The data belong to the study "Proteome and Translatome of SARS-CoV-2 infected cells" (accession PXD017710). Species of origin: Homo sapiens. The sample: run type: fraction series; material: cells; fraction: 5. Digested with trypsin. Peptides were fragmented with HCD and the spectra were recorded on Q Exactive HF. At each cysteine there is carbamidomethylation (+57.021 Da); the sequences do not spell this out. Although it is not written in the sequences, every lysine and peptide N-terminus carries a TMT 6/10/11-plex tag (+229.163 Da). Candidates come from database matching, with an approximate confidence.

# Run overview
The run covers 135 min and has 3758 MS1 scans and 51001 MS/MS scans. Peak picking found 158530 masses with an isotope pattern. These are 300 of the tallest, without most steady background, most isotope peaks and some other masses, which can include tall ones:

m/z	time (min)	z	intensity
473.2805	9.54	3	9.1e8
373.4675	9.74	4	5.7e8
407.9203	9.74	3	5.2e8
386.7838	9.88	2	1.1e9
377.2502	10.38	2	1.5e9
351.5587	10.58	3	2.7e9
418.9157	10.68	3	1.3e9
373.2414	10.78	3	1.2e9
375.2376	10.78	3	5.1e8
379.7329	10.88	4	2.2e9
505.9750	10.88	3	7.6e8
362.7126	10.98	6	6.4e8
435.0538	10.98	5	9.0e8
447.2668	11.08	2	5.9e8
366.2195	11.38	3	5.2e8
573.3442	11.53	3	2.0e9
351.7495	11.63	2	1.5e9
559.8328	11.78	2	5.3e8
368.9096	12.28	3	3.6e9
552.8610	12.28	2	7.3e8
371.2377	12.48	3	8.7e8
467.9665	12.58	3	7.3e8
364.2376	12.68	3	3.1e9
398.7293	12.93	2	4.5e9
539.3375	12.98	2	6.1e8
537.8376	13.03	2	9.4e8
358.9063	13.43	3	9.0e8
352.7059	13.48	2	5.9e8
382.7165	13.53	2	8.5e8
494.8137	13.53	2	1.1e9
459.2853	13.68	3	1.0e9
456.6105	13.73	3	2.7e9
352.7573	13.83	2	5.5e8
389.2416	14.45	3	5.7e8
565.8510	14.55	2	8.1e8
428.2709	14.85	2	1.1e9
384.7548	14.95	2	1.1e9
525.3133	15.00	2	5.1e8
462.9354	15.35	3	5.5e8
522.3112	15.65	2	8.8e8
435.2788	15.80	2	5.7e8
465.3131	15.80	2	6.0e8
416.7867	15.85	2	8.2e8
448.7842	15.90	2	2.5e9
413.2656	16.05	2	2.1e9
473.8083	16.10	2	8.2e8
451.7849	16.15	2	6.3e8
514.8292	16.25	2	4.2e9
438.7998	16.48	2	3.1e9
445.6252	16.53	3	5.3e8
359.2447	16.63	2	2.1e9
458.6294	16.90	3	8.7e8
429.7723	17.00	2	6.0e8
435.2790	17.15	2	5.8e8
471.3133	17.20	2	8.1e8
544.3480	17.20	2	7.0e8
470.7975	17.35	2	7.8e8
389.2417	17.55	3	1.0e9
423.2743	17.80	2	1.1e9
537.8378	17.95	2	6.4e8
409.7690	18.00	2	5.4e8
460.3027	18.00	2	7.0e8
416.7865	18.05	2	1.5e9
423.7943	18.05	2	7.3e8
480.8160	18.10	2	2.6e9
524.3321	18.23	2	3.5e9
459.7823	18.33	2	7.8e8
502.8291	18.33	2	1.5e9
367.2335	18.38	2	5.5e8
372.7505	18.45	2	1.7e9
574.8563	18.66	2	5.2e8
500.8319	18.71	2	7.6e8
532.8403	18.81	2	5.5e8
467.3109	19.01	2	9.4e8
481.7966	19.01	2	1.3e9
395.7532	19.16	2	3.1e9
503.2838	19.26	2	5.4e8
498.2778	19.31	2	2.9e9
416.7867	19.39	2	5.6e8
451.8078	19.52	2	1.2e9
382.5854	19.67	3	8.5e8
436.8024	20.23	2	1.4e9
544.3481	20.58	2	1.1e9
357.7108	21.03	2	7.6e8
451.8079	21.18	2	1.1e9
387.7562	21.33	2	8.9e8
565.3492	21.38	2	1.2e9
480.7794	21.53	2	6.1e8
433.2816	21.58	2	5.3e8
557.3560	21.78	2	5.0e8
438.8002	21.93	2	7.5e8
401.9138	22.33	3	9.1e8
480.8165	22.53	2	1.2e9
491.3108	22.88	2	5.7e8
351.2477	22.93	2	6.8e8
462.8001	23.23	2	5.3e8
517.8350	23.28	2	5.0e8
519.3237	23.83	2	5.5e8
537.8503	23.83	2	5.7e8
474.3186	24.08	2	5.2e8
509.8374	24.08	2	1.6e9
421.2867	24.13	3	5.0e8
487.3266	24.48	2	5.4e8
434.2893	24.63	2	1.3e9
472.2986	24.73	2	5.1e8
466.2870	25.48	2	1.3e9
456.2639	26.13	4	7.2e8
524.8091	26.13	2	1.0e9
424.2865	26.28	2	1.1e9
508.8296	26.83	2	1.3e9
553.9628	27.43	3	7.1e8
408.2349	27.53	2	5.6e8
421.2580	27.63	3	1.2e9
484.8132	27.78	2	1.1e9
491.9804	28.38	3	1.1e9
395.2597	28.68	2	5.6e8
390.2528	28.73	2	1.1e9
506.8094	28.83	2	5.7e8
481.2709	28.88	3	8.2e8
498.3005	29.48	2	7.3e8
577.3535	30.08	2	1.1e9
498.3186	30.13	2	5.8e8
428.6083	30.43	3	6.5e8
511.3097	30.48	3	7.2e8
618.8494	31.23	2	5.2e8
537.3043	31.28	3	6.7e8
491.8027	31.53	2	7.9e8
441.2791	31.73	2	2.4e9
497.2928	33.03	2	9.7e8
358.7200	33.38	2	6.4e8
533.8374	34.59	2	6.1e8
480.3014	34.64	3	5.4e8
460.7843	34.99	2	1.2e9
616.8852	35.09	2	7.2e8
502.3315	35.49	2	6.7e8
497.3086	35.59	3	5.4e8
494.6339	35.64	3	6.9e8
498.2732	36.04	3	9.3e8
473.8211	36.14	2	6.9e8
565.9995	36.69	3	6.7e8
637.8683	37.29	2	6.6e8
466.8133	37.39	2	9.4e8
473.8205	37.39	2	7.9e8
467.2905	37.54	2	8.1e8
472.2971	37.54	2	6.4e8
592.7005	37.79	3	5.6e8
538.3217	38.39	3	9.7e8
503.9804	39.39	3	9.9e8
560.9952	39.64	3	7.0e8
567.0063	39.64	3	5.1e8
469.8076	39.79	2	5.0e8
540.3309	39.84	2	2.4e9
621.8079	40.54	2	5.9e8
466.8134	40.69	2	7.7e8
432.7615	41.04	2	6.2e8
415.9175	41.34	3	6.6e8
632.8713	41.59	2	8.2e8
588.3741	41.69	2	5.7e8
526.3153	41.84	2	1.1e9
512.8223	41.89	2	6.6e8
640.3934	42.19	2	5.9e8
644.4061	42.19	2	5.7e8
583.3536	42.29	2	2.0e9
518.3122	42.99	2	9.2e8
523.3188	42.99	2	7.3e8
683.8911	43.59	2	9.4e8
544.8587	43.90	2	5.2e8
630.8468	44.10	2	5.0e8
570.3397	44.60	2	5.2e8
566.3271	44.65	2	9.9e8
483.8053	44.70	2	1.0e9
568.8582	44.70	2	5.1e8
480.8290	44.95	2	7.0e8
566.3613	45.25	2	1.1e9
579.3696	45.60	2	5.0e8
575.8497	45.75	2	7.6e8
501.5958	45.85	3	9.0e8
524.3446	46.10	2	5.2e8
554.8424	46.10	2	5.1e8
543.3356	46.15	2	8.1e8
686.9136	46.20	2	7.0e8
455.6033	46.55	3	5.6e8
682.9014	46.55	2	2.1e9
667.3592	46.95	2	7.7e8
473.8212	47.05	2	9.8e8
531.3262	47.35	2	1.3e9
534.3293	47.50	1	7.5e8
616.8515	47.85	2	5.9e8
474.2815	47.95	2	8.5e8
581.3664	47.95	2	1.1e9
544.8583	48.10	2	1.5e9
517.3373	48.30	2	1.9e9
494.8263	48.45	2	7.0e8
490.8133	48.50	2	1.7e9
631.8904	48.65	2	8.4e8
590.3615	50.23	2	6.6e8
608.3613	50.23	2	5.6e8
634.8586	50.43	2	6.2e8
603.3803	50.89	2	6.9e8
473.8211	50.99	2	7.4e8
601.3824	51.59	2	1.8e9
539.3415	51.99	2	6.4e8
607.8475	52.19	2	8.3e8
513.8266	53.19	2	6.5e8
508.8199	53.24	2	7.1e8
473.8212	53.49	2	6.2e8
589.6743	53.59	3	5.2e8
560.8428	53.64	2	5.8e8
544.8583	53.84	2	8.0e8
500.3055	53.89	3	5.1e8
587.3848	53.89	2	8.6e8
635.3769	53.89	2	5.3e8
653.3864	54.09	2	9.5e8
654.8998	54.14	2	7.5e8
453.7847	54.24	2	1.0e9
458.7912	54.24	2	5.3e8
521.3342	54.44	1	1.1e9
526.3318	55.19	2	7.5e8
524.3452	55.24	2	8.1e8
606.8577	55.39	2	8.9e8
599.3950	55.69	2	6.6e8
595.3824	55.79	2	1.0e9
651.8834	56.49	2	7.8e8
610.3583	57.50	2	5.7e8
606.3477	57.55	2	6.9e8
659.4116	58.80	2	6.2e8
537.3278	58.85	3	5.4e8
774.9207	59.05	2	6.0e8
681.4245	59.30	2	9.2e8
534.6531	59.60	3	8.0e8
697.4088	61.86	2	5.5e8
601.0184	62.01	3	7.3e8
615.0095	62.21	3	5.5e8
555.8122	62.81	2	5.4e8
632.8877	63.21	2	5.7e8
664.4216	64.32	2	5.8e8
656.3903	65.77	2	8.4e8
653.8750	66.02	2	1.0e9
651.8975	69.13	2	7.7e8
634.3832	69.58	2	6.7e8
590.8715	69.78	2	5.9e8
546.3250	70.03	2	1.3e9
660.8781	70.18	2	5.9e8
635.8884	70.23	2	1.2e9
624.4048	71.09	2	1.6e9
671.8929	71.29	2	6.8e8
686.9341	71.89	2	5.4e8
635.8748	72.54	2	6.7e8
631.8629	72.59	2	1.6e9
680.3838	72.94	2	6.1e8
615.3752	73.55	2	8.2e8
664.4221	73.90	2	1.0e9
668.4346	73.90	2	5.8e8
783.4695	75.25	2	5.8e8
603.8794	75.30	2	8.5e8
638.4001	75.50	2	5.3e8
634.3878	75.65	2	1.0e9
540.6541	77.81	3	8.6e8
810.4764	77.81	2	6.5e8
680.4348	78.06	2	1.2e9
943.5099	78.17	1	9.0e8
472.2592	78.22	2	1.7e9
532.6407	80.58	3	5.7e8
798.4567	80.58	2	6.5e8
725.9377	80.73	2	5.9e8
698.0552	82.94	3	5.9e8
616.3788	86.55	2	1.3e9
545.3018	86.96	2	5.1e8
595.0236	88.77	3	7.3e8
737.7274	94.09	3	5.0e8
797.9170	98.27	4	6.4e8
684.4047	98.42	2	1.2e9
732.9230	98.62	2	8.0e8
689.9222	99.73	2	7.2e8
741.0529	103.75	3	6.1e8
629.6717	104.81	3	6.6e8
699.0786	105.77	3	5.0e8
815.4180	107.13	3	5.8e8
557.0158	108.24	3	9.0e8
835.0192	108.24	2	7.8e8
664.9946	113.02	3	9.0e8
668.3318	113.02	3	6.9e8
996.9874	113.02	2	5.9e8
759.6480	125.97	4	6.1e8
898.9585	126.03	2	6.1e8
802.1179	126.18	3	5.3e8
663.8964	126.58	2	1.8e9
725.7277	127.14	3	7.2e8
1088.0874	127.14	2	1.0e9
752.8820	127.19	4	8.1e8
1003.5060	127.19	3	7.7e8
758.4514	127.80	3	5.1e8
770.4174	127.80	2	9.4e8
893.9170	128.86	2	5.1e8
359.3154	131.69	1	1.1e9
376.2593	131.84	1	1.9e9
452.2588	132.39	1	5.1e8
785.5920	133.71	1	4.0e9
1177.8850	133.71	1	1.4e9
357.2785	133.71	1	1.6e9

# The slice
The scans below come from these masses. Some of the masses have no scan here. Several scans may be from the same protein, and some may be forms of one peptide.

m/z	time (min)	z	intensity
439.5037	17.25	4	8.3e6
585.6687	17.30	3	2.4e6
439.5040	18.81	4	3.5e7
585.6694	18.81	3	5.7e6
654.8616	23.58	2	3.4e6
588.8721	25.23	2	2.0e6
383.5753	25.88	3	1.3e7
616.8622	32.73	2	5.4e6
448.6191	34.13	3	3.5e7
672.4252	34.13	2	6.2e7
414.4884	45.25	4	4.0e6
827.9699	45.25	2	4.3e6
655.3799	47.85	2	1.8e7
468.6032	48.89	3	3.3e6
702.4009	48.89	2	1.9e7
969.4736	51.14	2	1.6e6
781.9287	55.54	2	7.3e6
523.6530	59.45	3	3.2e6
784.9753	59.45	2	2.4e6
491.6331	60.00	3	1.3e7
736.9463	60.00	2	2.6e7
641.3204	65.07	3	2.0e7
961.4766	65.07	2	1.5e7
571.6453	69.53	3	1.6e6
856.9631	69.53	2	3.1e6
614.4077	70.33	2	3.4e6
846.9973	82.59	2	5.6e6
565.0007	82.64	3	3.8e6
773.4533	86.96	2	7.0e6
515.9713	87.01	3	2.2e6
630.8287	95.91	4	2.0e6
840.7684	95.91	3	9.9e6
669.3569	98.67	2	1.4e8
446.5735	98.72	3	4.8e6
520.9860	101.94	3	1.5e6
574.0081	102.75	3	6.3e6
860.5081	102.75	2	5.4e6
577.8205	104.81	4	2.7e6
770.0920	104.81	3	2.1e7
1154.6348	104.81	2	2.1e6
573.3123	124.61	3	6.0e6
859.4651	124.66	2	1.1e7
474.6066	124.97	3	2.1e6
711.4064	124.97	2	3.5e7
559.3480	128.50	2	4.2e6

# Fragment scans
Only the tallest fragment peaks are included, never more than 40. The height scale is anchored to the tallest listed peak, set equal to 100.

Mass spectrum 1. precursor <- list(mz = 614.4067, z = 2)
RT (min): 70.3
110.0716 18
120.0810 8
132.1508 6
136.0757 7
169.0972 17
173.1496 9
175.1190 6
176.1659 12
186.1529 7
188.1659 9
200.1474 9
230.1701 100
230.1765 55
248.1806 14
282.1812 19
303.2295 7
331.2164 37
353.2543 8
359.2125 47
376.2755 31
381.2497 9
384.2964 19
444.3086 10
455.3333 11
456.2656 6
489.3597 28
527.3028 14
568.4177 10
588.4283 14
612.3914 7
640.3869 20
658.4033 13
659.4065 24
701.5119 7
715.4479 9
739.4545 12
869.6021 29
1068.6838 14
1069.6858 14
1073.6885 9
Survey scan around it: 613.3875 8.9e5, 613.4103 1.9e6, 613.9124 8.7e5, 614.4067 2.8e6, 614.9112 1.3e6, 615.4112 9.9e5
Candidate: EPALVLK
Reliability: almost certain
Lower-ranked matches: none
Assignments:
230.1701,tag ion
282.1812,PAL internal
331.2164,a1
359.2125,b1
376.2755,y1
381.2497,PALV internal
456.2656,b2
489.3597,y2
527.3028,b3
588.4283,y3
612.3914,a4
640.3869,b4
701.5119,y4
739.4545,b5
869.6021,y6

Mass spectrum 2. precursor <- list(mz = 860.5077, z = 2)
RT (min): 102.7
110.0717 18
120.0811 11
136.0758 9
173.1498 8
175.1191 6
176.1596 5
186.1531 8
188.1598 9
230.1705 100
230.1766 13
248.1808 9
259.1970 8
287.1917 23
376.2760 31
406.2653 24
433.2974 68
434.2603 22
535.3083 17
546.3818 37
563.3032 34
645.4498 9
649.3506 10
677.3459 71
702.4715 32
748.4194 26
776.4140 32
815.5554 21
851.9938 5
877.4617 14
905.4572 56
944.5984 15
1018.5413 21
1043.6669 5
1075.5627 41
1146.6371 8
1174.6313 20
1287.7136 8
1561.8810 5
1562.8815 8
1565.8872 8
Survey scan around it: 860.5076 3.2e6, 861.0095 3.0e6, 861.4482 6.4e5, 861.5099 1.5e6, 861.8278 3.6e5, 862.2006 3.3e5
Candidate: GFENVELGVIGK
Reliability: almost certain
Lower-ranked matches: none
Assignments:
120.0811,imm(F)
230.1705,tag ion
259.1970,a1
287.1917,b1
376.2760,y1
406.2653,a2
433.2974,y2
434.2603,b2
535.3083,a3
546.3818,y3
563.3032,b3
645.4498,y4
649.3506,a4
677.3459,b4
702.4715,y5
748.4194,a5
776.4140,b5
815.5554,y6
851.9938,parent-NH3(2+)
877.4617,a6
905.4572,b6
944.5984,y7
1018.5413,b7
1043.6669,y8
1075.5627,b8
1146.6371,a9
1174.6313,b9
1287.7136,b10

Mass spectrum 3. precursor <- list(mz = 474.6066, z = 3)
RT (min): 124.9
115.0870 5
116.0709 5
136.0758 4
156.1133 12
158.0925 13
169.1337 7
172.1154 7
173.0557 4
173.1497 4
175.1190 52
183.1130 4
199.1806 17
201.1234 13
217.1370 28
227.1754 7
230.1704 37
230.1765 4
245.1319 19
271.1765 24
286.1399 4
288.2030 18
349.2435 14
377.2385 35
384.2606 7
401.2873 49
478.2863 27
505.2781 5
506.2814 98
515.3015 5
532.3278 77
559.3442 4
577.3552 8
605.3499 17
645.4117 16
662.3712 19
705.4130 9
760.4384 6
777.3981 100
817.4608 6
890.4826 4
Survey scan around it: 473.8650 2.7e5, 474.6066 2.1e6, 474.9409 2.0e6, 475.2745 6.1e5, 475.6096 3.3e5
Candidate: FEVGDIMLIR
Reliability: almost certain
Lower-ranked matches: none
Assignments:
158.0925,y1-NH3
173.0557,GD internal
175.1190,y1
199.1806,LI-CO internal
217.1370,IM-CO internal
227.1754,LI internal
230.1704,tag ion
245.1319,IM internal
271.1765,y2-NH3
286.1399,EVG internal
288.2030,y2
349.2435,a1
377.2385,b1
384.2606,y3-NH3
401.2873,y3
478.2863,a2
506.2814,b2
515.3015,y4-NH3
532.3278,y4
577.3552,a3
605.3499,b3
645.4117,y5
662.3712,b4
760.4384,y6
777.3981,b5
817.4608,y7
890.4826,b6

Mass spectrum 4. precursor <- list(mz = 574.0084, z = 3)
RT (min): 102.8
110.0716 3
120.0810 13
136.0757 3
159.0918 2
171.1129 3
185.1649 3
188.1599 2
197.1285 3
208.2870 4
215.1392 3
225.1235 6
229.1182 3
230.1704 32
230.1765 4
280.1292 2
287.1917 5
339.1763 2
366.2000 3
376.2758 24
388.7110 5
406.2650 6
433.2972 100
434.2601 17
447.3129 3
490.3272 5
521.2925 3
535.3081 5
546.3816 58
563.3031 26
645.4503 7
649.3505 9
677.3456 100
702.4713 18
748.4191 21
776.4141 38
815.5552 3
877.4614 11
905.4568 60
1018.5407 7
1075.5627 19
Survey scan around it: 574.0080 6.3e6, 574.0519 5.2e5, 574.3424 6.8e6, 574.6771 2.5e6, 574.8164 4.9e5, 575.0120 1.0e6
The same neutral mass as scan 2, in a different charge state and at about the same time. Recurring here: that scan's b7, b8, y1, y2, y3, y4, y5 and y6.
Candidate: GFENVELGVIGK
Reliability: almost certain
Lower-ranked matches: none
Assignments:
120.0810,imm(F)
171.1129,LG internal
229.1182,VE internal
230.1704,tag ion
287.1917,b1
376.2758,y1
406.2650,a2
433.2972,y2
434.2601,b2
535.3081,a3
546.3816,y3
563.3031,b3
645.4503,y4
649.3505,a4
677.3456,b4
702.4713,y5
748.4191,a5
776.4141,b5
815.5552,y6
877.4614,a6
905.4568,b6
1018.5407,b7
1075.5627,b8

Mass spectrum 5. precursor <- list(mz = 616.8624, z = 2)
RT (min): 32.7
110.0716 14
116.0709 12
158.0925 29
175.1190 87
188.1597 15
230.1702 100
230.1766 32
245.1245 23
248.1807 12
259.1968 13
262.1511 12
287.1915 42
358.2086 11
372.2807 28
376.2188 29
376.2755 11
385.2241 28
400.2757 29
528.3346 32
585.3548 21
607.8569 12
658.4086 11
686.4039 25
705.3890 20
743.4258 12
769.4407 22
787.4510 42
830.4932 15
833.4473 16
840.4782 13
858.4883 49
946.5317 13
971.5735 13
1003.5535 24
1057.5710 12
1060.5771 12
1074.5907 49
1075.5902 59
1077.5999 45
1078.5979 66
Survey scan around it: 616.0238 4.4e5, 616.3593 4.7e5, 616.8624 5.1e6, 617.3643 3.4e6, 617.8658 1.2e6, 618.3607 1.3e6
Candidate: GLQGTTALSR
Reliability: almost certain
Lower-ranked matches: none
Assignments:
158.0925,y1-NH3
175.1190,y1
230.1702,tag ion
245.1245,y2-NH3
259.1968,a1
262.1511,y2
287.1915,b1
358.2086,y3-NH3
372.2807,a2
400.2757,b2
528.3346,b3
585.3548,b4
607.8569,parent-H2O(2+)
658.4086,a5
686.4039,b5
705.3890,y7
769.4407,b6-H2O
787.4510,b6
830.4932,a7
833.4473,y8
840.4782,b7-H2O
858.4883,b7
946.5317,y9
971.5735,b8

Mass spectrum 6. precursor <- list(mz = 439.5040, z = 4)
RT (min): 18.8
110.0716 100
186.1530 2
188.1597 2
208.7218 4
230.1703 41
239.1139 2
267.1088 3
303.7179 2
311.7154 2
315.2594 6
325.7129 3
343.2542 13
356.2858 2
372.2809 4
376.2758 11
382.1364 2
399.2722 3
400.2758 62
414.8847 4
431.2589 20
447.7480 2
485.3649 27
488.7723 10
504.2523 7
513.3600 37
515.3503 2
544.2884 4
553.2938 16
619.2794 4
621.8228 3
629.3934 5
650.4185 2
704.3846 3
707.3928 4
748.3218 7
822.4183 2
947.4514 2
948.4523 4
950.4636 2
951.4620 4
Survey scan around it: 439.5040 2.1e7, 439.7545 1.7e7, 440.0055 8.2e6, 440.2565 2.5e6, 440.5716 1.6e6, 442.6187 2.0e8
Candidate: LGIHEDSQNRK
Reliability: almost certain
Lower-ranked matches: none
Assignments:
110.0716,imm(H)
230.1703,tag ion
239.1139,HE-CO internal
267.1088,HE internal
315.2594,a1
325.7129,b4(2+)
343.2542,b1
372.2809,a2
376.2758,y1
382.1364,HED internal
400.2758,b2
414.8847,y8(3+)
431.2589,y5(2+)
447.7480,b6(2+)
485.3649,a3
488.7723,y6(2+)
513.3600,b3
515.3503,y2-NH3
544.2884,y7-H2O(2+)
553.2938,y7(2+)
621.8228,y8(2+)
629.3934,y3-NH3
650.4185,b4

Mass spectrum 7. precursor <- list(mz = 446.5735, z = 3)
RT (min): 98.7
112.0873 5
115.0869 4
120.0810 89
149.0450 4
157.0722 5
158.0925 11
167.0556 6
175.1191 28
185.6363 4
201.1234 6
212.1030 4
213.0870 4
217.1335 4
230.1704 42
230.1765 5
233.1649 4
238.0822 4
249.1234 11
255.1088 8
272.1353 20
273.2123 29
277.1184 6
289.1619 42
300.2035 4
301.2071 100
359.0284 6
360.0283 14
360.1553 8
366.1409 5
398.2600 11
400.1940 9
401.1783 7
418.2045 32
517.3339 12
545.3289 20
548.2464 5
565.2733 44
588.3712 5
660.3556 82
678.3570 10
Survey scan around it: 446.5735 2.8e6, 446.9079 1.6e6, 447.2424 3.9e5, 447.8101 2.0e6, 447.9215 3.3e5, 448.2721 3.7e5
Candidate: APFDLFENR
Reliability: almost certain
Lower-ranked matches: none
Assignments:
112.0873,imm(R-NH3)
120.0810,imm(F)
158.0925,y1-NH3
175.1191,y1
230.1704,tag ion
249.1234,FE-CO internal
272.1353,y2-NH3
273.2123,a1
277.1184,FE internal
289.1619,y2
301.2071,b1
360.1553,PFD internal
398.2600,b2
400.1940,y3-H2O
401.1783,y3-NH3
418.2045,y3
517.3339,a3
545.3289,b3
548.2464,y4-NH3
565.2733,y4
660.3556,b4
678.3570,y5

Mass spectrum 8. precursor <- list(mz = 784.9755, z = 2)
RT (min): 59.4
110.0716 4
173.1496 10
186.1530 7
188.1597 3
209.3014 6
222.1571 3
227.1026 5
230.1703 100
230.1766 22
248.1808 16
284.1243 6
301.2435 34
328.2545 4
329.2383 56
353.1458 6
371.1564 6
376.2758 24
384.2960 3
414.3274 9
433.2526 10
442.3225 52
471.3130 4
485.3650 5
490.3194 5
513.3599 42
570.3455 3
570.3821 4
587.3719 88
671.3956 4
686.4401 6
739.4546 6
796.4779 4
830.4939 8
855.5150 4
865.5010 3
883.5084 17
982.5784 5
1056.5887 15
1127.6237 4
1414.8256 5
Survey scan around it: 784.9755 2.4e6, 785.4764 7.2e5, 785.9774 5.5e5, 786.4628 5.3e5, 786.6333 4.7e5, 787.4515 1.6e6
Candidate: VLAPEGSVPNK
Reliability: almost certain
Lower-ranked matches: none
Assignments:
227.1026,PE internal
230.1703,tag ion
284.1243,PEG internal
301.2435,a1
329.2383,b1
371.1564,PEGS internal
376.2758,y1
414.3274,a2
442.3225,b2
485.3650,a3
490.3194,y2
513.3599,b3
570.3455,y3-NH3
587.3719,y3
686.4401,y4
739.4546,b5
796.4779,b6
830.4939,y6
855.5150,a7
865.5010,b7-H2O
883.5084,b7
982.5784,b8
1056.5887,y8
1127.6237,y9

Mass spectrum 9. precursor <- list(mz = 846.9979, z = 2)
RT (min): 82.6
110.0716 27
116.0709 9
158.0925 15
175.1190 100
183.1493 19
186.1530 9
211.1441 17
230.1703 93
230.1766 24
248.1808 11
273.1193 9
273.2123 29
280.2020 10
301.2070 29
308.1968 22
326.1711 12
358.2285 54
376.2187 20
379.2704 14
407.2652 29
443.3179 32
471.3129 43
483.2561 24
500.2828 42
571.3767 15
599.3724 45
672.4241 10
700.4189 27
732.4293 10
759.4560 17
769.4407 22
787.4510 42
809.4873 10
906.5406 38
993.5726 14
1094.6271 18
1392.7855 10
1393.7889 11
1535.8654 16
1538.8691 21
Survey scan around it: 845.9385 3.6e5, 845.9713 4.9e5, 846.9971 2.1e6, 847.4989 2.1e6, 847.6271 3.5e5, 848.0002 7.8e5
Candidate: AGLQTSPPIVPLDR
Reliability: almost certain
Lower-ranked matches: none
Assignments:
158.0925,y1-NH3
175.1190,y1
183.1493,PI-CO internal
211.1441,PI internal
230.1703,tag ion
273.1193,y2-NH3
273.2123,a1
301.2070,b1
308.1968,PPI internal
326.1711,PLD internal
358.2285,b2
407.2652,PPIV internal
443.3179,a3
471.3129,b3
483.2561,y4-NH3
500.2828,y4
571.3767,a4
599.3724,b4
672.4241,a5
700.4189,b5
759.4560,a6
769.4407,b6-H2O
787.4510,b6
809.4873,y7
906.5406,y8
993.5726,y9
1392.7855,y13
1393.7889,y13 M+1

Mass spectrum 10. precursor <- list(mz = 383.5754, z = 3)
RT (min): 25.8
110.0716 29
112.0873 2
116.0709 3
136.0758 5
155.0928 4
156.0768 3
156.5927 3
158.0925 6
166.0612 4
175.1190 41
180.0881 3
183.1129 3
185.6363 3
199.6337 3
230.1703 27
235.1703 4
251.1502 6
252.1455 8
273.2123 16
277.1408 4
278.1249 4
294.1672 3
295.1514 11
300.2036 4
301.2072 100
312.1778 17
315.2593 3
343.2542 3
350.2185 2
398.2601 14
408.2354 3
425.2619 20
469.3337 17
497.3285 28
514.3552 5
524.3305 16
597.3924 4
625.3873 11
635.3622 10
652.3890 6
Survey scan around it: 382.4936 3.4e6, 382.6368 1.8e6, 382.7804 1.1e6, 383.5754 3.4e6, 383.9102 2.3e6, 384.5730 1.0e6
Candidate: APVQVIHR
Reliability: almost certain
Lower-ranked matches: none
Assignments:
110.0716,imm(H)
112.0873,imm(R-NH3)
156.5927,y2(2+)
158.0925,y1-NH3
175.1190,y1
230.1703,tag ion
251.1502,IH internal
273.2123,a1
294.1672,y2-H2O
295.1514,y2-NH3
301.2072,b1
312.1778,y2
350.2185,VIH internal
398.2601,b2
408.2354,y3-NH3
425.2619,y3
469.3337,a3
497.3285,b3
524.3305,y4
597.3924,a4
625.3873,b4
635.3622,y5-NH3
652.3890,y5

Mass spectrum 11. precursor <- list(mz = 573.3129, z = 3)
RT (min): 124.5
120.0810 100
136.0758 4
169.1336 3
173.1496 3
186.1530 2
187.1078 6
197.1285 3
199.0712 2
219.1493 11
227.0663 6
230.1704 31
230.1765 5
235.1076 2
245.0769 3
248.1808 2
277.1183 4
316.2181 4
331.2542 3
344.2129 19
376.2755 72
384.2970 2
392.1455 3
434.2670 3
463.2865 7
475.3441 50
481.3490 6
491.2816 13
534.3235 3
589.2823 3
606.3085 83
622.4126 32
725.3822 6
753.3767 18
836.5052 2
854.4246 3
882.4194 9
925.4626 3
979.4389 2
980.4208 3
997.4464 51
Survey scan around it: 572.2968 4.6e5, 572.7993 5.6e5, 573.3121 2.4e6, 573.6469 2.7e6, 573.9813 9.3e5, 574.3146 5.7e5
Candidate: NFDFEDVFVK
Reliability: almost certain
Lower-ranked matches: none
Assignments:
120.0810,imm(F)
227.0663,ED-H2O internal
230.1704,tag ion
245.0769,ED internal
277.1183,FE internal
316.2181,a1
344.2129,b1
376.2755,y1
392.1455,DFE internal
463.2865,a2
475.3441,y2
491.2816,b2
589.2823,b3-NH3
606.3085,b3
622.4126,y3
725.3822,a4
753.3767,b4
836.5052,y5
854.4246,a5
882.4194,b5
979.4389,b6-H2O
980.4208,b6-NH3
997.4464,b6

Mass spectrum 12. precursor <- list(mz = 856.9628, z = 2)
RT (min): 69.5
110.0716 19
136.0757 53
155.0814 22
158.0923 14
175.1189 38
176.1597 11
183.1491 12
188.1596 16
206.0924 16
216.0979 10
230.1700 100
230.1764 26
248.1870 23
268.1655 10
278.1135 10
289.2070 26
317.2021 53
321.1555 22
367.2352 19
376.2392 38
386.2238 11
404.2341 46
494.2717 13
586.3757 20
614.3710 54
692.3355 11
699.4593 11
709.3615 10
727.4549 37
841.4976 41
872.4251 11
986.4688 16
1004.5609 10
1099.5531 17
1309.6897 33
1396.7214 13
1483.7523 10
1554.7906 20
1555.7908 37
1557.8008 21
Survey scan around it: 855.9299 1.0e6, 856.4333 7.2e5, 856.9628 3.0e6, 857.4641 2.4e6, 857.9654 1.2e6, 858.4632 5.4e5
Candidate: SSPLLNYNTGVYR
Reliability: almost certain
Lower-ranked matches: none
Assignments:
136.0757,imm(Y)
158.0923,y1-NH3
175.1189,y1
216.0979,NT internal
230.1700,tag ion
278.1135,NY internal
289.2070,a1
317.2021,b1
321.1555,y2-NH3
376.2392,a2
386.2238,b2-H2O
404.2341,b2
494.2717,y4
586.3757,a4
614.3710,b4
692.3355,y6-NH3
699.4593,a5
709.3615,y6
727.4549,b5
841.4976,b6
872.4251,y7
986.4688,y8
1004.5609,b7
1099.5531,y9
1309.6897,y11
1396.7214,y12

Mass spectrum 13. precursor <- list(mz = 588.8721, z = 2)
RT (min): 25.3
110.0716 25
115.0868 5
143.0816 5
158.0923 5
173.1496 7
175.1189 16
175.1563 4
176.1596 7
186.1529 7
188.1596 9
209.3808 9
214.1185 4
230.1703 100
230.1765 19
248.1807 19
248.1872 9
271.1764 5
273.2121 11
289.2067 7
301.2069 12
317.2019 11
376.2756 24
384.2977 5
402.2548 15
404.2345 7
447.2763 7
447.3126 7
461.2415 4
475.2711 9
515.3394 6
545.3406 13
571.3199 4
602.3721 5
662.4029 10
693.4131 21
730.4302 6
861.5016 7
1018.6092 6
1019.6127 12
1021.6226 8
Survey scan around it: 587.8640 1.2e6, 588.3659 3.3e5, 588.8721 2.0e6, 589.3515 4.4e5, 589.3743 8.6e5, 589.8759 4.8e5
Candidate: ATISQAK
Reliability: almost certain
Lower-ranked matches: none
Assignments:
230.1703,tag ion
273.2121,a1
301.2069,b1
376.2756,y1
402.2548,b2
447.3126,y2
515.3394,b3
602.3721,b4
662.4029,y4
730.4302,b5

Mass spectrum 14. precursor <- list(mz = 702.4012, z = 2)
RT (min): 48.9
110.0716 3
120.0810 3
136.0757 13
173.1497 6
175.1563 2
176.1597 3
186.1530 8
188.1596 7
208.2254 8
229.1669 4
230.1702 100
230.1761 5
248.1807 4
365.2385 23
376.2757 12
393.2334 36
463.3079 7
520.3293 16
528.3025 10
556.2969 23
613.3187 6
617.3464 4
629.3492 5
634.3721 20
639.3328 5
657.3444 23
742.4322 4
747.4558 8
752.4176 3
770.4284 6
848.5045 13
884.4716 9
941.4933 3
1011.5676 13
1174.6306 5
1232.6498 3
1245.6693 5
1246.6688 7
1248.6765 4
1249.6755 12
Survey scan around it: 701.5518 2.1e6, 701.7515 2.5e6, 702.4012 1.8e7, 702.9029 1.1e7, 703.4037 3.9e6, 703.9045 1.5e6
Candidate: YYTLNGSK
Reliability: almost certain
Lower-ranked matches: none
Assignments:
136.0757,imm(Y)
230.1702,tag ion
365.2385,a1
376.2757,y1
393.2334,b1
463.3079,y2
520.3293,y3
528.3025,a2
556.2969,b2
617.3464,y4-NH3
629.3492,a3
634.3721,y4
639.3328,b3-H2O
657.3444,b3
742.4322,a4
747.4558,y5
752.4176,b4-H2O
770.4284,b4
848.5045,y6
884.4716,b5
941.4933,b6
1011.5676,y7

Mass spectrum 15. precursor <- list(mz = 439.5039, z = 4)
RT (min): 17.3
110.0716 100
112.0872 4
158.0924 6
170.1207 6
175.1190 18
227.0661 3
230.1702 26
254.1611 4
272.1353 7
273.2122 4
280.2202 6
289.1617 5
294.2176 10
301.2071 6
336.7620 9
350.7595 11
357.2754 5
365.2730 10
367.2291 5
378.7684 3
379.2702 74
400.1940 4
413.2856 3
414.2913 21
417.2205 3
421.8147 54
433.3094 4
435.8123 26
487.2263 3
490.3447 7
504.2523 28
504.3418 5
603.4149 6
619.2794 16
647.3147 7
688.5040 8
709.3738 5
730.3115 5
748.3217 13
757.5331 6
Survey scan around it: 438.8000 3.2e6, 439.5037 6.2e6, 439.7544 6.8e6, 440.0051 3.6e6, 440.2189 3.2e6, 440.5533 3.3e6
Candidate: KLGIHEDSQNR
Reliability: almost certain
Lower-ranked matches: none
Assignments:
110.0716,imm(H)
112.0872,imm(R-NH3)
158.0924,y1-NH3
175.1190,y1
230.1702,tag ion
272.1353,y2-NH3
289.1617,y2
294.2176,b1(2+)
350.7595,b2(2+)
379.2702,b3(2+)
400.1940,y3-NH3
417.2205,y3
435.8123,b4(2+)
487.2263,y4-NH3
504.2523,y4
504.3418,b5(2+)
619.2794,y5
730.3115,y6-H2O
748.3217,y6
757.5331,b3

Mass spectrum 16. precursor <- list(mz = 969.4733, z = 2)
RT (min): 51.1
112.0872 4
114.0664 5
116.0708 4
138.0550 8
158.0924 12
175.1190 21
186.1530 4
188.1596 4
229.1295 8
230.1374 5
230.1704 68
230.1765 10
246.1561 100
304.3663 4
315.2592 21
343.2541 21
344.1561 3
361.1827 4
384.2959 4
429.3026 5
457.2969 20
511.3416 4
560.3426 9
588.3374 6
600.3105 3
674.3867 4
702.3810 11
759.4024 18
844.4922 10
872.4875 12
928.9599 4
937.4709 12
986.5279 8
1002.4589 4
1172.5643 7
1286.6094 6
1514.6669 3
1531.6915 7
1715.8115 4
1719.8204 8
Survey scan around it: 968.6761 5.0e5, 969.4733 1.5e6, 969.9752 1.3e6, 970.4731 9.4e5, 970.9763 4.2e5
Candidate: INMNGINNSSGM[Oxidation]VDAR
Reliability: almost certain
Lower-ranked matches: none
Assignments:
112.0872,imm(R-NH3)
158.0924,y1-NH3
175.1190,y1
229.1295,y2-NH3
230.1704,tag ion
246.1561,y2
315.2592,a1
343.2541,b1
344.1561,y3-NH3
361.1827,y3
429.3026,a2
457.2969,b2
560.3426,a3
588.3374,b3
600.3105,y6-CH4SO
674.3867,a4
702.3810,b4
759.4024,b5
844.4922,a6
872.4875,b6
937.4709,parent-CH4SO(2+)
986.5279,b7
1002.4589,y10-CH4SO
1172.5643,y12-CH4SO
1286.6094,y13-CH4SO
1531.6915,y15-CH4SO

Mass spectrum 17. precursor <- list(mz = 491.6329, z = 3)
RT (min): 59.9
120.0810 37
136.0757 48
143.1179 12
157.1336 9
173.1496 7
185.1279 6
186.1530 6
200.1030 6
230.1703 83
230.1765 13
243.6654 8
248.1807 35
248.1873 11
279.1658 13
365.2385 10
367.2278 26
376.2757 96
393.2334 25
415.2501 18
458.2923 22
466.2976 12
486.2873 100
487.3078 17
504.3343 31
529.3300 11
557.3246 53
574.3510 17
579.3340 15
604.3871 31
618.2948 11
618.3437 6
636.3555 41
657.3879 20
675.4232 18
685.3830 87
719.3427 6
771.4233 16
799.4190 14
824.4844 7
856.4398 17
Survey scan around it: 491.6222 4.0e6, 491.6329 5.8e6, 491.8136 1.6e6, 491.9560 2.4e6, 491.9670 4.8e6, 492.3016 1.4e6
Candidate: AGGAAQLALDK
Reliability: almost certain
Lower-ranked matches: none
Assignments:
200.1030,GAA internal
230.1703,tag ion
376.2757,y1
415.2501,b3
458.2923,a4
486.2873,b4
529.3300,a5
557.3246,b5
604.3871,y3
657.3879,a6
675.4232,y4
685.3830,b6

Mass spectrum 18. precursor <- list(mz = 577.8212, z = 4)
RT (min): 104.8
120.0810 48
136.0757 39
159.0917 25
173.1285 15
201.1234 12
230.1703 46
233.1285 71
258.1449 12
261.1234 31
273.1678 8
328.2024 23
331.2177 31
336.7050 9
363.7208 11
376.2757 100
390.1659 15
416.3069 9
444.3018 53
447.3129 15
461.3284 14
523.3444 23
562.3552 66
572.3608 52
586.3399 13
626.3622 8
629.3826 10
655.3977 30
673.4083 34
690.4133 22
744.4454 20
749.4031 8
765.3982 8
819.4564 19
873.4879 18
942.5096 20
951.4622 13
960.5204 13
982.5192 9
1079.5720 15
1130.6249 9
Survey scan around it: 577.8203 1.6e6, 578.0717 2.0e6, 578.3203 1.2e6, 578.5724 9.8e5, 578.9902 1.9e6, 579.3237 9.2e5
Candidate: TIQTAESLGVPYEQWK
Reliability: almost certain
Lower-ranked matches: none
Assignments:
136.0757,imm(Y)
159.0917,imm(W)
173.1285,SL-CO internal
201.1234,SL internal
230.1703,tag ion
233.1285,PY-CO internal
258.1449,SLG internal
261.1234,PY internal
273.1678,y2-NH3(2+)
331.2177,b1
376.2757,y1
390.1659,PYE internal
416.3069,a2
444.3018,b2
562.3552,y2
572.3608,b3
655.3977,b4-H2O
673.4083,b4
690.4133,y3
744.4454,b5
819.4564,y4
873.4879,b6
942.5096,b7-H2O
960.5204,b7
982.5192,y5
1079.5720,y6
1130.6249,b9

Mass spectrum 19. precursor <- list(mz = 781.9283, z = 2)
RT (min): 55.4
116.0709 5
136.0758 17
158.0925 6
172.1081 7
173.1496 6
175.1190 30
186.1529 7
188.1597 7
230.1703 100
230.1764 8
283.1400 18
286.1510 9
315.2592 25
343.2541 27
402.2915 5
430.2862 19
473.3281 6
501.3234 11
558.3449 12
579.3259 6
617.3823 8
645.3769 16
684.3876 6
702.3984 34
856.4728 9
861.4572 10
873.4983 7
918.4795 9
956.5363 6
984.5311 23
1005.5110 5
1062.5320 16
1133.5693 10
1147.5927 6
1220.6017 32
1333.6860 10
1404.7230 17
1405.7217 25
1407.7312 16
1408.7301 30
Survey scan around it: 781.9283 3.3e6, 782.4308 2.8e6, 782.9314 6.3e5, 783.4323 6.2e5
Candidate: LSAGSGPGQYLQR
Reliability: almost certain
Lower-ranked matches: none
Assignments:
136.0758,imm(Y)
158.0925,y1-NH3
175.1190,y1
230.1703,tag ion
283.1400,PGQ internal
286.1510,y2-NH3
315.2592,a1
343.2541,b1
402.2915,a2
430.2862,b2
473.3281,a3
501.3234,b3
558.3449,b4
579.3259,y4
617.3823,a5
645.3769,b5
684.3876,b6-H2O
702.3984,b6
856.4728,b8
861.4572,y7
918.4795,y8
956.5363,a9
984.5311,b9
1005.5110,y9
1062.5320,y10
1133.5693,y11
1147.5927,b10
1220.6017,y12

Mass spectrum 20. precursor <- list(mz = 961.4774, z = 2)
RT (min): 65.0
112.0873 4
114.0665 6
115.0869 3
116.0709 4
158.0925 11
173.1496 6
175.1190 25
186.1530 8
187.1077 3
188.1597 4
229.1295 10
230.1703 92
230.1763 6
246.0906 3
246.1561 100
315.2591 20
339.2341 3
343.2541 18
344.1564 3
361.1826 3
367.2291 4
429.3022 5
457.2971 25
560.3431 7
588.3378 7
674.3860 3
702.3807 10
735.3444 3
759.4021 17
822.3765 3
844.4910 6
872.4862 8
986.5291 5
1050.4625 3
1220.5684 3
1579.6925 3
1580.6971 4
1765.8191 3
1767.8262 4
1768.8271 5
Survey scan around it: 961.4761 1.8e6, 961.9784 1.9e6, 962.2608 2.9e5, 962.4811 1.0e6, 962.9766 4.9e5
Against scan 16, the neutral mass is about 15.99 Da lighter. The peaks in common include scan 16's b3, b4, b5, b6, b7, y1, y2 and y3.
Candidate: INMNGINNSSGMVDAR
Reliability: almost certain
Lower-ranked matches: none
Assignments:
112.0873,imm(R-NH3)
158.0925,y1-NH3
175.1190,y1
229.1295,y2-NH3
230.1703,tag ion
246.0906,NM internal
246.1561,y2
315.2591,a1
343.2541,b1
344.1564,y3-NH3
361.1826,y3
429.3022,a2
457.2971,b2
560.3431,a3
588.3378,b3
674.3860,a4
702.3807,b4
735.3444,y7
759.4021,b5
822.3765,y8
844.4910,a6
872.4862,b6
986.5291,b7
1050.4625,y10
1220.5684,y12
1579.6925,y15
1580.6971,y15 M+1

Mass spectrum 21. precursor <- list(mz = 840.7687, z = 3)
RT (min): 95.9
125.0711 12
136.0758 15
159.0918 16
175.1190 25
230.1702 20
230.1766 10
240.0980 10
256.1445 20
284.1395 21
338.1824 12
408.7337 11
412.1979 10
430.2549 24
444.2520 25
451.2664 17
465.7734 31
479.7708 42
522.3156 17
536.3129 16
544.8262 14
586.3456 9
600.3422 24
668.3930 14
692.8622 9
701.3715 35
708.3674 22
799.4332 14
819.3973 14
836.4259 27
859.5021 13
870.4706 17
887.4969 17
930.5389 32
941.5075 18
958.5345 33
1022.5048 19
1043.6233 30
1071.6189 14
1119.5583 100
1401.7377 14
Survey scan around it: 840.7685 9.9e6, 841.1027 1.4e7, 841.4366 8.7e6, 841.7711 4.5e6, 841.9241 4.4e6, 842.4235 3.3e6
Candidate: IREGMAALQSDPWQQELYR
Reliability: almost certain
Lower-ranked matches: none
Assignments:
136.0758,imm(Y)
159.0918,imm(W)
175.1190,y1
230.1702,tag ion
256.1445,PW-CO internal
284.1395,PW internal
338.1824,y2
408.7337,b5(2+)
412.1979,PWQ internal
444.2520,b6(2+)
451.2664,y3
479.7708,b7(2+)
536.3129,b8(2+)
600.3422,b9(2+)
668.3930,b4-NH3
692.8622,b11-NH3(2+)
701.3715,b11(2+)
708.3674,y5
799.4332,b5-NH3
819.3973,y6-NH3
836.4259,y6
859.5021,a6
870.4706,b6-NH3
887.4969,b6
930.5389,a7
941.5075,b7-NH3
958.5345,b7
1022.5048,y7
1043.6233,a8
1071.6189,b8
1119.5583,y8
1401.7377,b11

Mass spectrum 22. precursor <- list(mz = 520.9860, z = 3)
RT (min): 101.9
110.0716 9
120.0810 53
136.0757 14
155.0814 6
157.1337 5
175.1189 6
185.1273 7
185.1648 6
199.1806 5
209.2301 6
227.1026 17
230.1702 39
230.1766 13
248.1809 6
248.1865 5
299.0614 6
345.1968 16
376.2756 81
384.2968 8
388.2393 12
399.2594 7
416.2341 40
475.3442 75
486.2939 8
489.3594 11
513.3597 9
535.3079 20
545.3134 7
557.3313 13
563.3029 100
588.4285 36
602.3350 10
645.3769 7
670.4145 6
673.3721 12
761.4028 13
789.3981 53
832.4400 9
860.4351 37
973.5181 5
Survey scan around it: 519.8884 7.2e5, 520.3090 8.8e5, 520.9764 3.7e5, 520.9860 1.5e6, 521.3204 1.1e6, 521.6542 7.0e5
Candidate: DAFPEAIIVK
Reliability: almost certain
Lower-ranked matches: none
Assignments:
120.0810,imm(F)
157.1337,AI-CO internal
185.1273,AI internal
227.1026,PE internal
230.1702,tag ion
345.1968,b1
376.2756,y1
388.2393,a2
416.2341,b2
475.3442,y2
535.3079,a3
563.3029,b3
588.4285,y3
761.4028,a5
789.3981,b5
832.4400,a6
860.4351,b6
973.5181,b7

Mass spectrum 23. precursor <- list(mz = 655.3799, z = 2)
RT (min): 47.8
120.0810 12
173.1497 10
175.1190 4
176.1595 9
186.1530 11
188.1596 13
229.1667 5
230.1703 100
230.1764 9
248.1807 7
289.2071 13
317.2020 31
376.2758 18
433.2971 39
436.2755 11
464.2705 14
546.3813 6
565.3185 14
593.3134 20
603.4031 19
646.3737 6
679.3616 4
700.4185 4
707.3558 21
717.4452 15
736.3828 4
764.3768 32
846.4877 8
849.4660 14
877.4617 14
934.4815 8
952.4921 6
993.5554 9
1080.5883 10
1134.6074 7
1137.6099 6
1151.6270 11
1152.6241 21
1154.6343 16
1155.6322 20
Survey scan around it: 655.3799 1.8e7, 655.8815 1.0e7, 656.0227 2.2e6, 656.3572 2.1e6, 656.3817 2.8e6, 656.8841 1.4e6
Candidate: SFENGIGK
Reliability: almost certain
Lower-ranked matches: none
Assignments:
120.0810,imm(F)
230.1703,tag ion
289.2071,a1
317.2020,b1
376.2758,y1
433.2971,y2
436.2755,a2
464.2705,b2
546.3813,y3
565.3185,a3
593.3134,b3
603.4031,y4
646.3737,parent-H2O(2+)
679.3616,a4
700.4185,y5-NH3
707.3558,b4
717.4452,y5
736.3828,a5
764.3768,b5
846.4877,y6
849.4660,a6
877.4617,b6
934.4815,b7
993.5554,y7

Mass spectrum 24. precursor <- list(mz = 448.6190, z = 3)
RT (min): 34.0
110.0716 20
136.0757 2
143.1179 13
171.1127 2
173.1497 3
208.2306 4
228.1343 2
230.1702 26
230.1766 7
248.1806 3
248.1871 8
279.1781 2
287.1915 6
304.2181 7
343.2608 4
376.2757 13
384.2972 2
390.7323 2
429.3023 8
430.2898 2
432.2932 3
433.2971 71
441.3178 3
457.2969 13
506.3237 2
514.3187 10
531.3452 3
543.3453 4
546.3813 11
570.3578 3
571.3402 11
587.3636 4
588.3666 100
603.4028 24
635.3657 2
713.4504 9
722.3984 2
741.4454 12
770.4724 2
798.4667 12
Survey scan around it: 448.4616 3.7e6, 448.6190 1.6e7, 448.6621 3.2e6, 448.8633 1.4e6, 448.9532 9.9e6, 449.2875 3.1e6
Candidate: IGGGGVQLGK
Reliability: almost certain
Lower-ranked matches: none
Assignments:
230.1702,tag ion
376.2757,y1
429.3023,a3
433.2971,y2
457.2969,b3
514.3187,b4
543.3453,a5
546.3813,y3
571.3402,b5
770.4724,a7
798.4667,b7

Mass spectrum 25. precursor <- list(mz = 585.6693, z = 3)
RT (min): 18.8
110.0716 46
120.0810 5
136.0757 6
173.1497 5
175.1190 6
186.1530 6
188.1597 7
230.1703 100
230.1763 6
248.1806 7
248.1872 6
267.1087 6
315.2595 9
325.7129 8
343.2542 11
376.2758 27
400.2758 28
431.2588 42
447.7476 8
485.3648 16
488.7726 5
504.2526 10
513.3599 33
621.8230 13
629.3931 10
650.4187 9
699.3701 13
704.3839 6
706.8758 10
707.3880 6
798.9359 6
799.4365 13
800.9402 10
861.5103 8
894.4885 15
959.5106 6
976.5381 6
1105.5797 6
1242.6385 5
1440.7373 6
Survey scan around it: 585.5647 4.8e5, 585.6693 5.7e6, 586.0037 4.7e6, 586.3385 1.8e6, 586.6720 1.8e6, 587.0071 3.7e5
The same neutral mass as scan 6, at another charge and at about the same time. The peaks in common include scan 6's b3, b4, b4(2+), b6(2+), y1, y5(2+), y6(2+) and y8(2+).
Candidate: LGIHEDSQNRK
Reliability: almost certain
Lower-ranked matches: none
Assignments:
110.0716,imm(H)
230.1703,tag ion
267.1087,HE internal
315.2595,a1
325.7129,b4(2+)
343.2542,b1
376.2758,y1
400.2758,b2
431.2588,y5(2+)
447.7476,b6(2+)
485.3648,a3
488.7726,y6(2+)
513.3599,b3
621.8230,y8(2+)
629.3931,y3-NH3
650.4187,b4
706.8758,y10(2+)
861.5103,y5
894.4885,b6
959.5106,y6-NH3
976.5381,y6
1105.5797,y7
1242.6385,y8

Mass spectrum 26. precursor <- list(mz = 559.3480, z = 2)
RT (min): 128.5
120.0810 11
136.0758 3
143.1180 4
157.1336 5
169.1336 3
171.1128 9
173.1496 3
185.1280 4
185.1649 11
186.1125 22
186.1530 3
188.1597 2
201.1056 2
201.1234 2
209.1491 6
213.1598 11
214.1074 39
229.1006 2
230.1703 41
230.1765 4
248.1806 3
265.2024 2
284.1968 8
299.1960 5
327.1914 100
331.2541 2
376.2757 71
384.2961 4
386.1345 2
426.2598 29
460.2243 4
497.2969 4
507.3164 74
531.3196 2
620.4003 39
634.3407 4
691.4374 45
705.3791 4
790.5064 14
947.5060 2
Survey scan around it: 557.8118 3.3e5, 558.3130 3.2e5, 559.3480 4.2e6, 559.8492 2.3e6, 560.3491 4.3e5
Candidate: no reliable match

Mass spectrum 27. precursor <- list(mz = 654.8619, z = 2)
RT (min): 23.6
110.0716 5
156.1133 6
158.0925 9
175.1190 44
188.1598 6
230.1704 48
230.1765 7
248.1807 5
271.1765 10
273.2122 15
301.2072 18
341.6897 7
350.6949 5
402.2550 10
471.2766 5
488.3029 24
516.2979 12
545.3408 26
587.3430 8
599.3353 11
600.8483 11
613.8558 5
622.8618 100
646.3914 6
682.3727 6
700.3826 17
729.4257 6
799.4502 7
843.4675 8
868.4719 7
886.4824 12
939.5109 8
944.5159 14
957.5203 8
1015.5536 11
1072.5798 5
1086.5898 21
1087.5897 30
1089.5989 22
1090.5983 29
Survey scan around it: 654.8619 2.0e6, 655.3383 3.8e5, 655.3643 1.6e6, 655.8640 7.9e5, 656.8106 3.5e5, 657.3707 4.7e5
Candidate: ATNM[Oxidation]TVSAIR
Reliability: almost certain
Lower-ranked matches: none
Assignments:
158.0925,y1-NH3
175.1190,y1
230.1704,tag ion
271.1765,y2-NH3
273.2122,a1
301.2072,b1
402.2550,b2
488.3029,a3
516.2979,b3
545.3408,y5
599.3353,b4-CH4SO
622.8618,parent-CH4SO(2+)
646.3914,y6
700.3826,b5-CH4SO
729.4257,y7-CH4SO
799.4502,b6-CH4SO
843.4675,y8-CH4SO
886.4824,b7-CH4SO
944.5159,y9-CH4SO
957.5203,b8-CH4SO

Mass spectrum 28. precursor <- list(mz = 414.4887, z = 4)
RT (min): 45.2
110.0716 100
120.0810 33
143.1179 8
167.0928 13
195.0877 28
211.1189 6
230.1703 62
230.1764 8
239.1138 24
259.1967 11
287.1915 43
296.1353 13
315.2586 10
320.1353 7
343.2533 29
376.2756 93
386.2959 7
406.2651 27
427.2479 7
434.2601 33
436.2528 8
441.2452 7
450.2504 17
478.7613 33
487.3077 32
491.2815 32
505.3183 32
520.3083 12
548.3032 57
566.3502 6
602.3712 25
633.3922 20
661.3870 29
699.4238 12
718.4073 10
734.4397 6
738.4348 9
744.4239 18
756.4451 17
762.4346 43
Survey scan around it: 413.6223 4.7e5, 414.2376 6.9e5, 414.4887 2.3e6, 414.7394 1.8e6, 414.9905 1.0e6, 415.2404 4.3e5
Candidate: GFGGITHGPPEK
Reliability: almost certain
Lower-ranked matches: none
Assignments:
110.0716,imm(H)
120.0810,imm(F)
167.0928,HG-CO internal
195.0877,HG internal
211.1189,TH-CO internal
230.1703,tag ion
239.1138,TH internal
259.1967,a1
287.1915,b1
296.1353,THG internal
376.2756,y1
406.2651,a2
434.2601,b2
441.2452,b7-H2O(2+)
450.2504,b7(2+)
478.7613,b8(2+)
487.3077,y2-H2O
491.2815,b3
505.3183,y2
520.3083,a4
548.3032,b4
602.3712,y3
633.3922,a5
661.3870,b5
699.4238,y4
734.4397,a6
738.4348,y5-H2O
744.4239,b6-H2O
756.4451,y5
762.4346,b6

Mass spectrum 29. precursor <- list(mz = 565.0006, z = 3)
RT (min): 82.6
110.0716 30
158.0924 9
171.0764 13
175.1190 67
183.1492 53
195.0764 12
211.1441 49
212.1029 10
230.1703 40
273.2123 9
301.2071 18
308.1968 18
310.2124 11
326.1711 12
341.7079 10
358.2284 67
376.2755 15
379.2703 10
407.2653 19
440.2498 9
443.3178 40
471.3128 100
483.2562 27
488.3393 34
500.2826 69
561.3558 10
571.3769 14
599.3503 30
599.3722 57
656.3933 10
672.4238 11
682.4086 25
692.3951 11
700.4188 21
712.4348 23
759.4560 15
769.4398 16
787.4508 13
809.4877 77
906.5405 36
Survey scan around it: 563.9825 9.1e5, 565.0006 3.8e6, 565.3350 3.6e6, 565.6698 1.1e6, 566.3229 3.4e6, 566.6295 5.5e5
Same neutral mass as scan 9, at another charge and at about the same time. Recurring here: scan 9's b3, b4, b5, b6, y1, y4, y7 and y8.
Candidate: AGLQTSPPIVPLDR
Reliability: almost certain
Lower-ranked matches: none
Assignments:
158.0924,y1-NH3
175.1190,y1
183.1492,PI-CO internal
211.1441,PI internal
230.1703,tag ion
273.2123,a1
301.2071,b1
308.1968,PPI internal
310.2124,PIV internal
326.1711,PLD internal
358.2284,b2
407.2653,PPIV internal
443.3178,a3
471.3128,b3
483.2562,y4-NH3
500.2826,y4
571.3769,a4
599.3503,y5
599.3722,b4
672.4238,a5
682.4086,b5-H2O
700.4188,b5
712.4348,y6
759.4560,a6
769.4398,b6-H2O
787.4508,b6
809.4877,y7
906.5405,y8

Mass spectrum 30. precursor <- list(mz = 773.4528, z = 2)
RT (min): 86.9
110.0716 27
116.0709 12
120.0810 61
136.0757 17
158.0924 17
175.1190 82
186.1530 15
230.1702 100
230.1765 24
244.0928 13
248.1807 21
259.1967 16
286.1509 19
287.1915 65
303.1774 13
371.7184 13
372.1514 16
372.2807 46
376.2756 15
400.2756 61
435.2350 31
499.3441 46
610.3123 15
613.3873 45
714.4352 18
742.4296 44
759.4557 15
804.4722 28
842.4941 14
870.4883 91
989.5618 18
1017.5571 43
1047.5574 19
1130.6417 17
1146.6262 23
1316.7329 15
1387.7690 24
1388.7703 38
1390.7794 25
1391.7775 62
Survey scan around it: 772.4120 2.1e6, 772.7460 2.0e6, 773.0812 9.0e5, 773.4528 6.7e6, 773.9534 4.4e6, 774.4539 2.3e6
Candidate: GIVNEQFLLQR
Reliability: almost certain
Lower-ranked matches: none
Assignments:
120.0810,imm(F)
158.0924,y1-NH3
175.1190,y1
230.1702,tag ion
244.0928,NE internal
259.1967,a1
286.1509,y2-NH3
287.1915,b1
303.1774,y2
372.1514,NEQ internal
372.2807,a2
400.2756,b2
499.3441,b3
613.3873,b4
714.4352,a5
742.4296,b5
804.4722,y6
842.4941,a6
870.4883,b6
989.5618,a7
1017.5571,b7
1047.5574,y8
1130.6417,b8
1146.6262,y9

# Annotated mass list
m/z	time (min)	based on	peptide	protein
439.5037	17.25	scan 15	KLGIHEDSQNR	HSP90AA1
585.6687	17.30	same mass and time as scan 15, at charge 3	KLGIHEDSQNR	HSP90AA1
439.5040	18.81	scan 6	LGIHEDSQNRK	HSP90AA1
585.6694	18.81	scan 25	LGIHEDSQNRK	HSP90AA1
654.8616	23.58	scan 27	ATNM[Oxidation]TVSAIR	CPT2
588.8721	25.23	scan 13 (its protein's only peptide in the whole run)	ATISQAK	TUT4 (rests on one peptide)
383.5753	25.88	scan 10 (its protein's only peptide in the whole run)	APVQVIHR	PAAF1 (rests on one peptide)
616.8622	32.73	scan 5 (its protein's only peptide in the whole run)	GLQGTTALSR	HEMK2 (rests on one peptide)
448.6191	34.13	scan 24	IGGGGVQLGK	DSC2
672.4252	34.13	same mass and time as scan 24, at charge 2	IGGGGVQLGK	DSC2
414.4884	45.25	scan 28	GFGGITHGPPEK	ACADVL
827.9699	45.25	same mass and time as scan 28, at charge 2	GFGGITHGPPEK	ACADVL
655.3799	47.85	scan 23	SFENGIGK	CPT2
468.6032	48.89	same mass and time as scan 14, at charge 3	YYTLNGSK	ACADVL
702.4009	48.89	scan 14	YYTLNGSK	ACADVL
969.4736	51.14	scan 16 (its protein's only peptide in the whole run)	INMNGINNSSGM[Oxidation]VDAR	UBE2V2 (rests on one peptide)
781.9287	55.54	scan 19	LSAGSGPGQYLQR	CPT2
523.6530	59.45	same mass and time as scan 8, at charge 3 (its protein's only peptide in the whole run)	VLAPEGSVPNK	G3BP2 (rests on one peptide)
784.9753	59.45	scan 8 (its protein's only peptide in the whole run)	VLAPEGSVPNK	G3BP2 (rests on one peptide)
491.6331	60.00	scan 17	AGGAAQLALDK	ACADVL
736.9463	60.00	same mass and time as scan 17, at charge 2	AGGAAQLALDK	ACADVL
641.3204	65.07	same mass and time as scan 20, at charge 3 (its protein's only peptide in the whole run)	INMNGINNSSGMVDAR	UBE2V2 (rests on one peptide)
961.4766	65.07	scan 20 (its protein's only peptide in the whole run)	INMNGINNSSGMVDAR	UBE2V2 (rests on one peptide)
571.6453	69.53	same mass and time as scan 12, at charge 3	SSPLLNYNTGVYR	FAM83B
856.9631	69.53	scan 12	SSPLLNYNTGVYR	FAM83B
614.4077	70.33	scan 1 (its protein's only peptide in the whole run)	EPALVLK	PTPRJ (rests on one peptide)
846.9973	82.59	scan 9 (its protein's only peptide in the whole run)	AGLQTSPPIVPLDR	PEX16 (rests on one peptide)
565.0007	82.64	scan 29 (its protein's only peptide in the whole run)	AGLQTSPPIVPLDR	PEX16 (rests on one peptide)
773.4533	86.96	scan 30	GIVNEQFLLQR	ACADVL
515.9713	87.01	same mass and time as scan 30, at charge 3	GIVNEQFLLQR	ACADVL
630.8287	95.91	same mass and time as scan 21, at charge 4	IREGMAALQSDPWQQELYR	ACADVL
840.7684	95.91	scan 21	IREGMAALQSDPWQQELYR	ACADVL
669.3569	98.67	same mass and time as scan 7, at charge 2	APFDLFENR	HSP90AA1
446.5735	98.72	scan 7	APFDLFENR	HSP90AA1
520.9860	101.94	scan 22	DAFPEAIIVK	NDUFA9
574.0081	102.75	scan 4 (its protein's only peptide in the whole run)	GFENVELGVIGK	FAM177A1 (rests on one peptide)
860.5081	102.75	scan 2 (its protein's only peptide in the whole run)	GFENVELGVIGK	FAM177A1 (rests on one peptide)
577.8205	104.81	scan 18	TIQTAESLGVPYEQWK	PFKFB2
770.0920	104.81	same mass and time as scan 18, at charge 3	TIQTAESLGVPYEQWK	PFKFB2
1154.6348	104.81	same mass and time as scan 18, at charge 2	TIQTAESLGVPYEQWK	PFKFB2
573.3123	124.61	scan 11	NFDFEDVFVK	NDUFA9
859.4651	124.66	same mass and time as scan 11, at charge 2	NFDFEDVFVK	NDUFA9
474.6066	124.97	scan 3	FEVGDIMLIR	PNP
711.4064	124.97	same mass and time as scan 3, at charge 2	FEVGDIMLIR	PNP
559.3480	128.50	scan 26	unknown	-

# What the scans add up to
- Scans 6, 7, 15 and 25: 3 peptides of Heat shock protein HSP 90-alpha (HSP90AA1, P07900). These scans cover residues 347-355 and 446-457 of its 732 residues.
- Scans 11 and 22: 2 peptides of NADH dehydrogenase [ubiquinone] 1 alpha subcomplex subunit 9, mitochondrial (NDUFA9, Q16795). These scans cover residues 138-147 and 193-202 of its 377 residues.
- Scans 14, 17, 21, 28 and 30: 5 peptides of Very long-chain specific acyl-CoA dehydrogenase, mitochondrial (ACADVL, P49748). These scans cover residues 41-51, 240-247, 287-298, 557-567 and 614-632 of its 655 residues.
- Scans 19, 23 and 27: 3 peptides of Carnitine O-palmitoyltransferase 2, mitochondrial (CPT2, P23786). These scans cover residues 25-37, 86-93 and 152-161 of its 658 residues.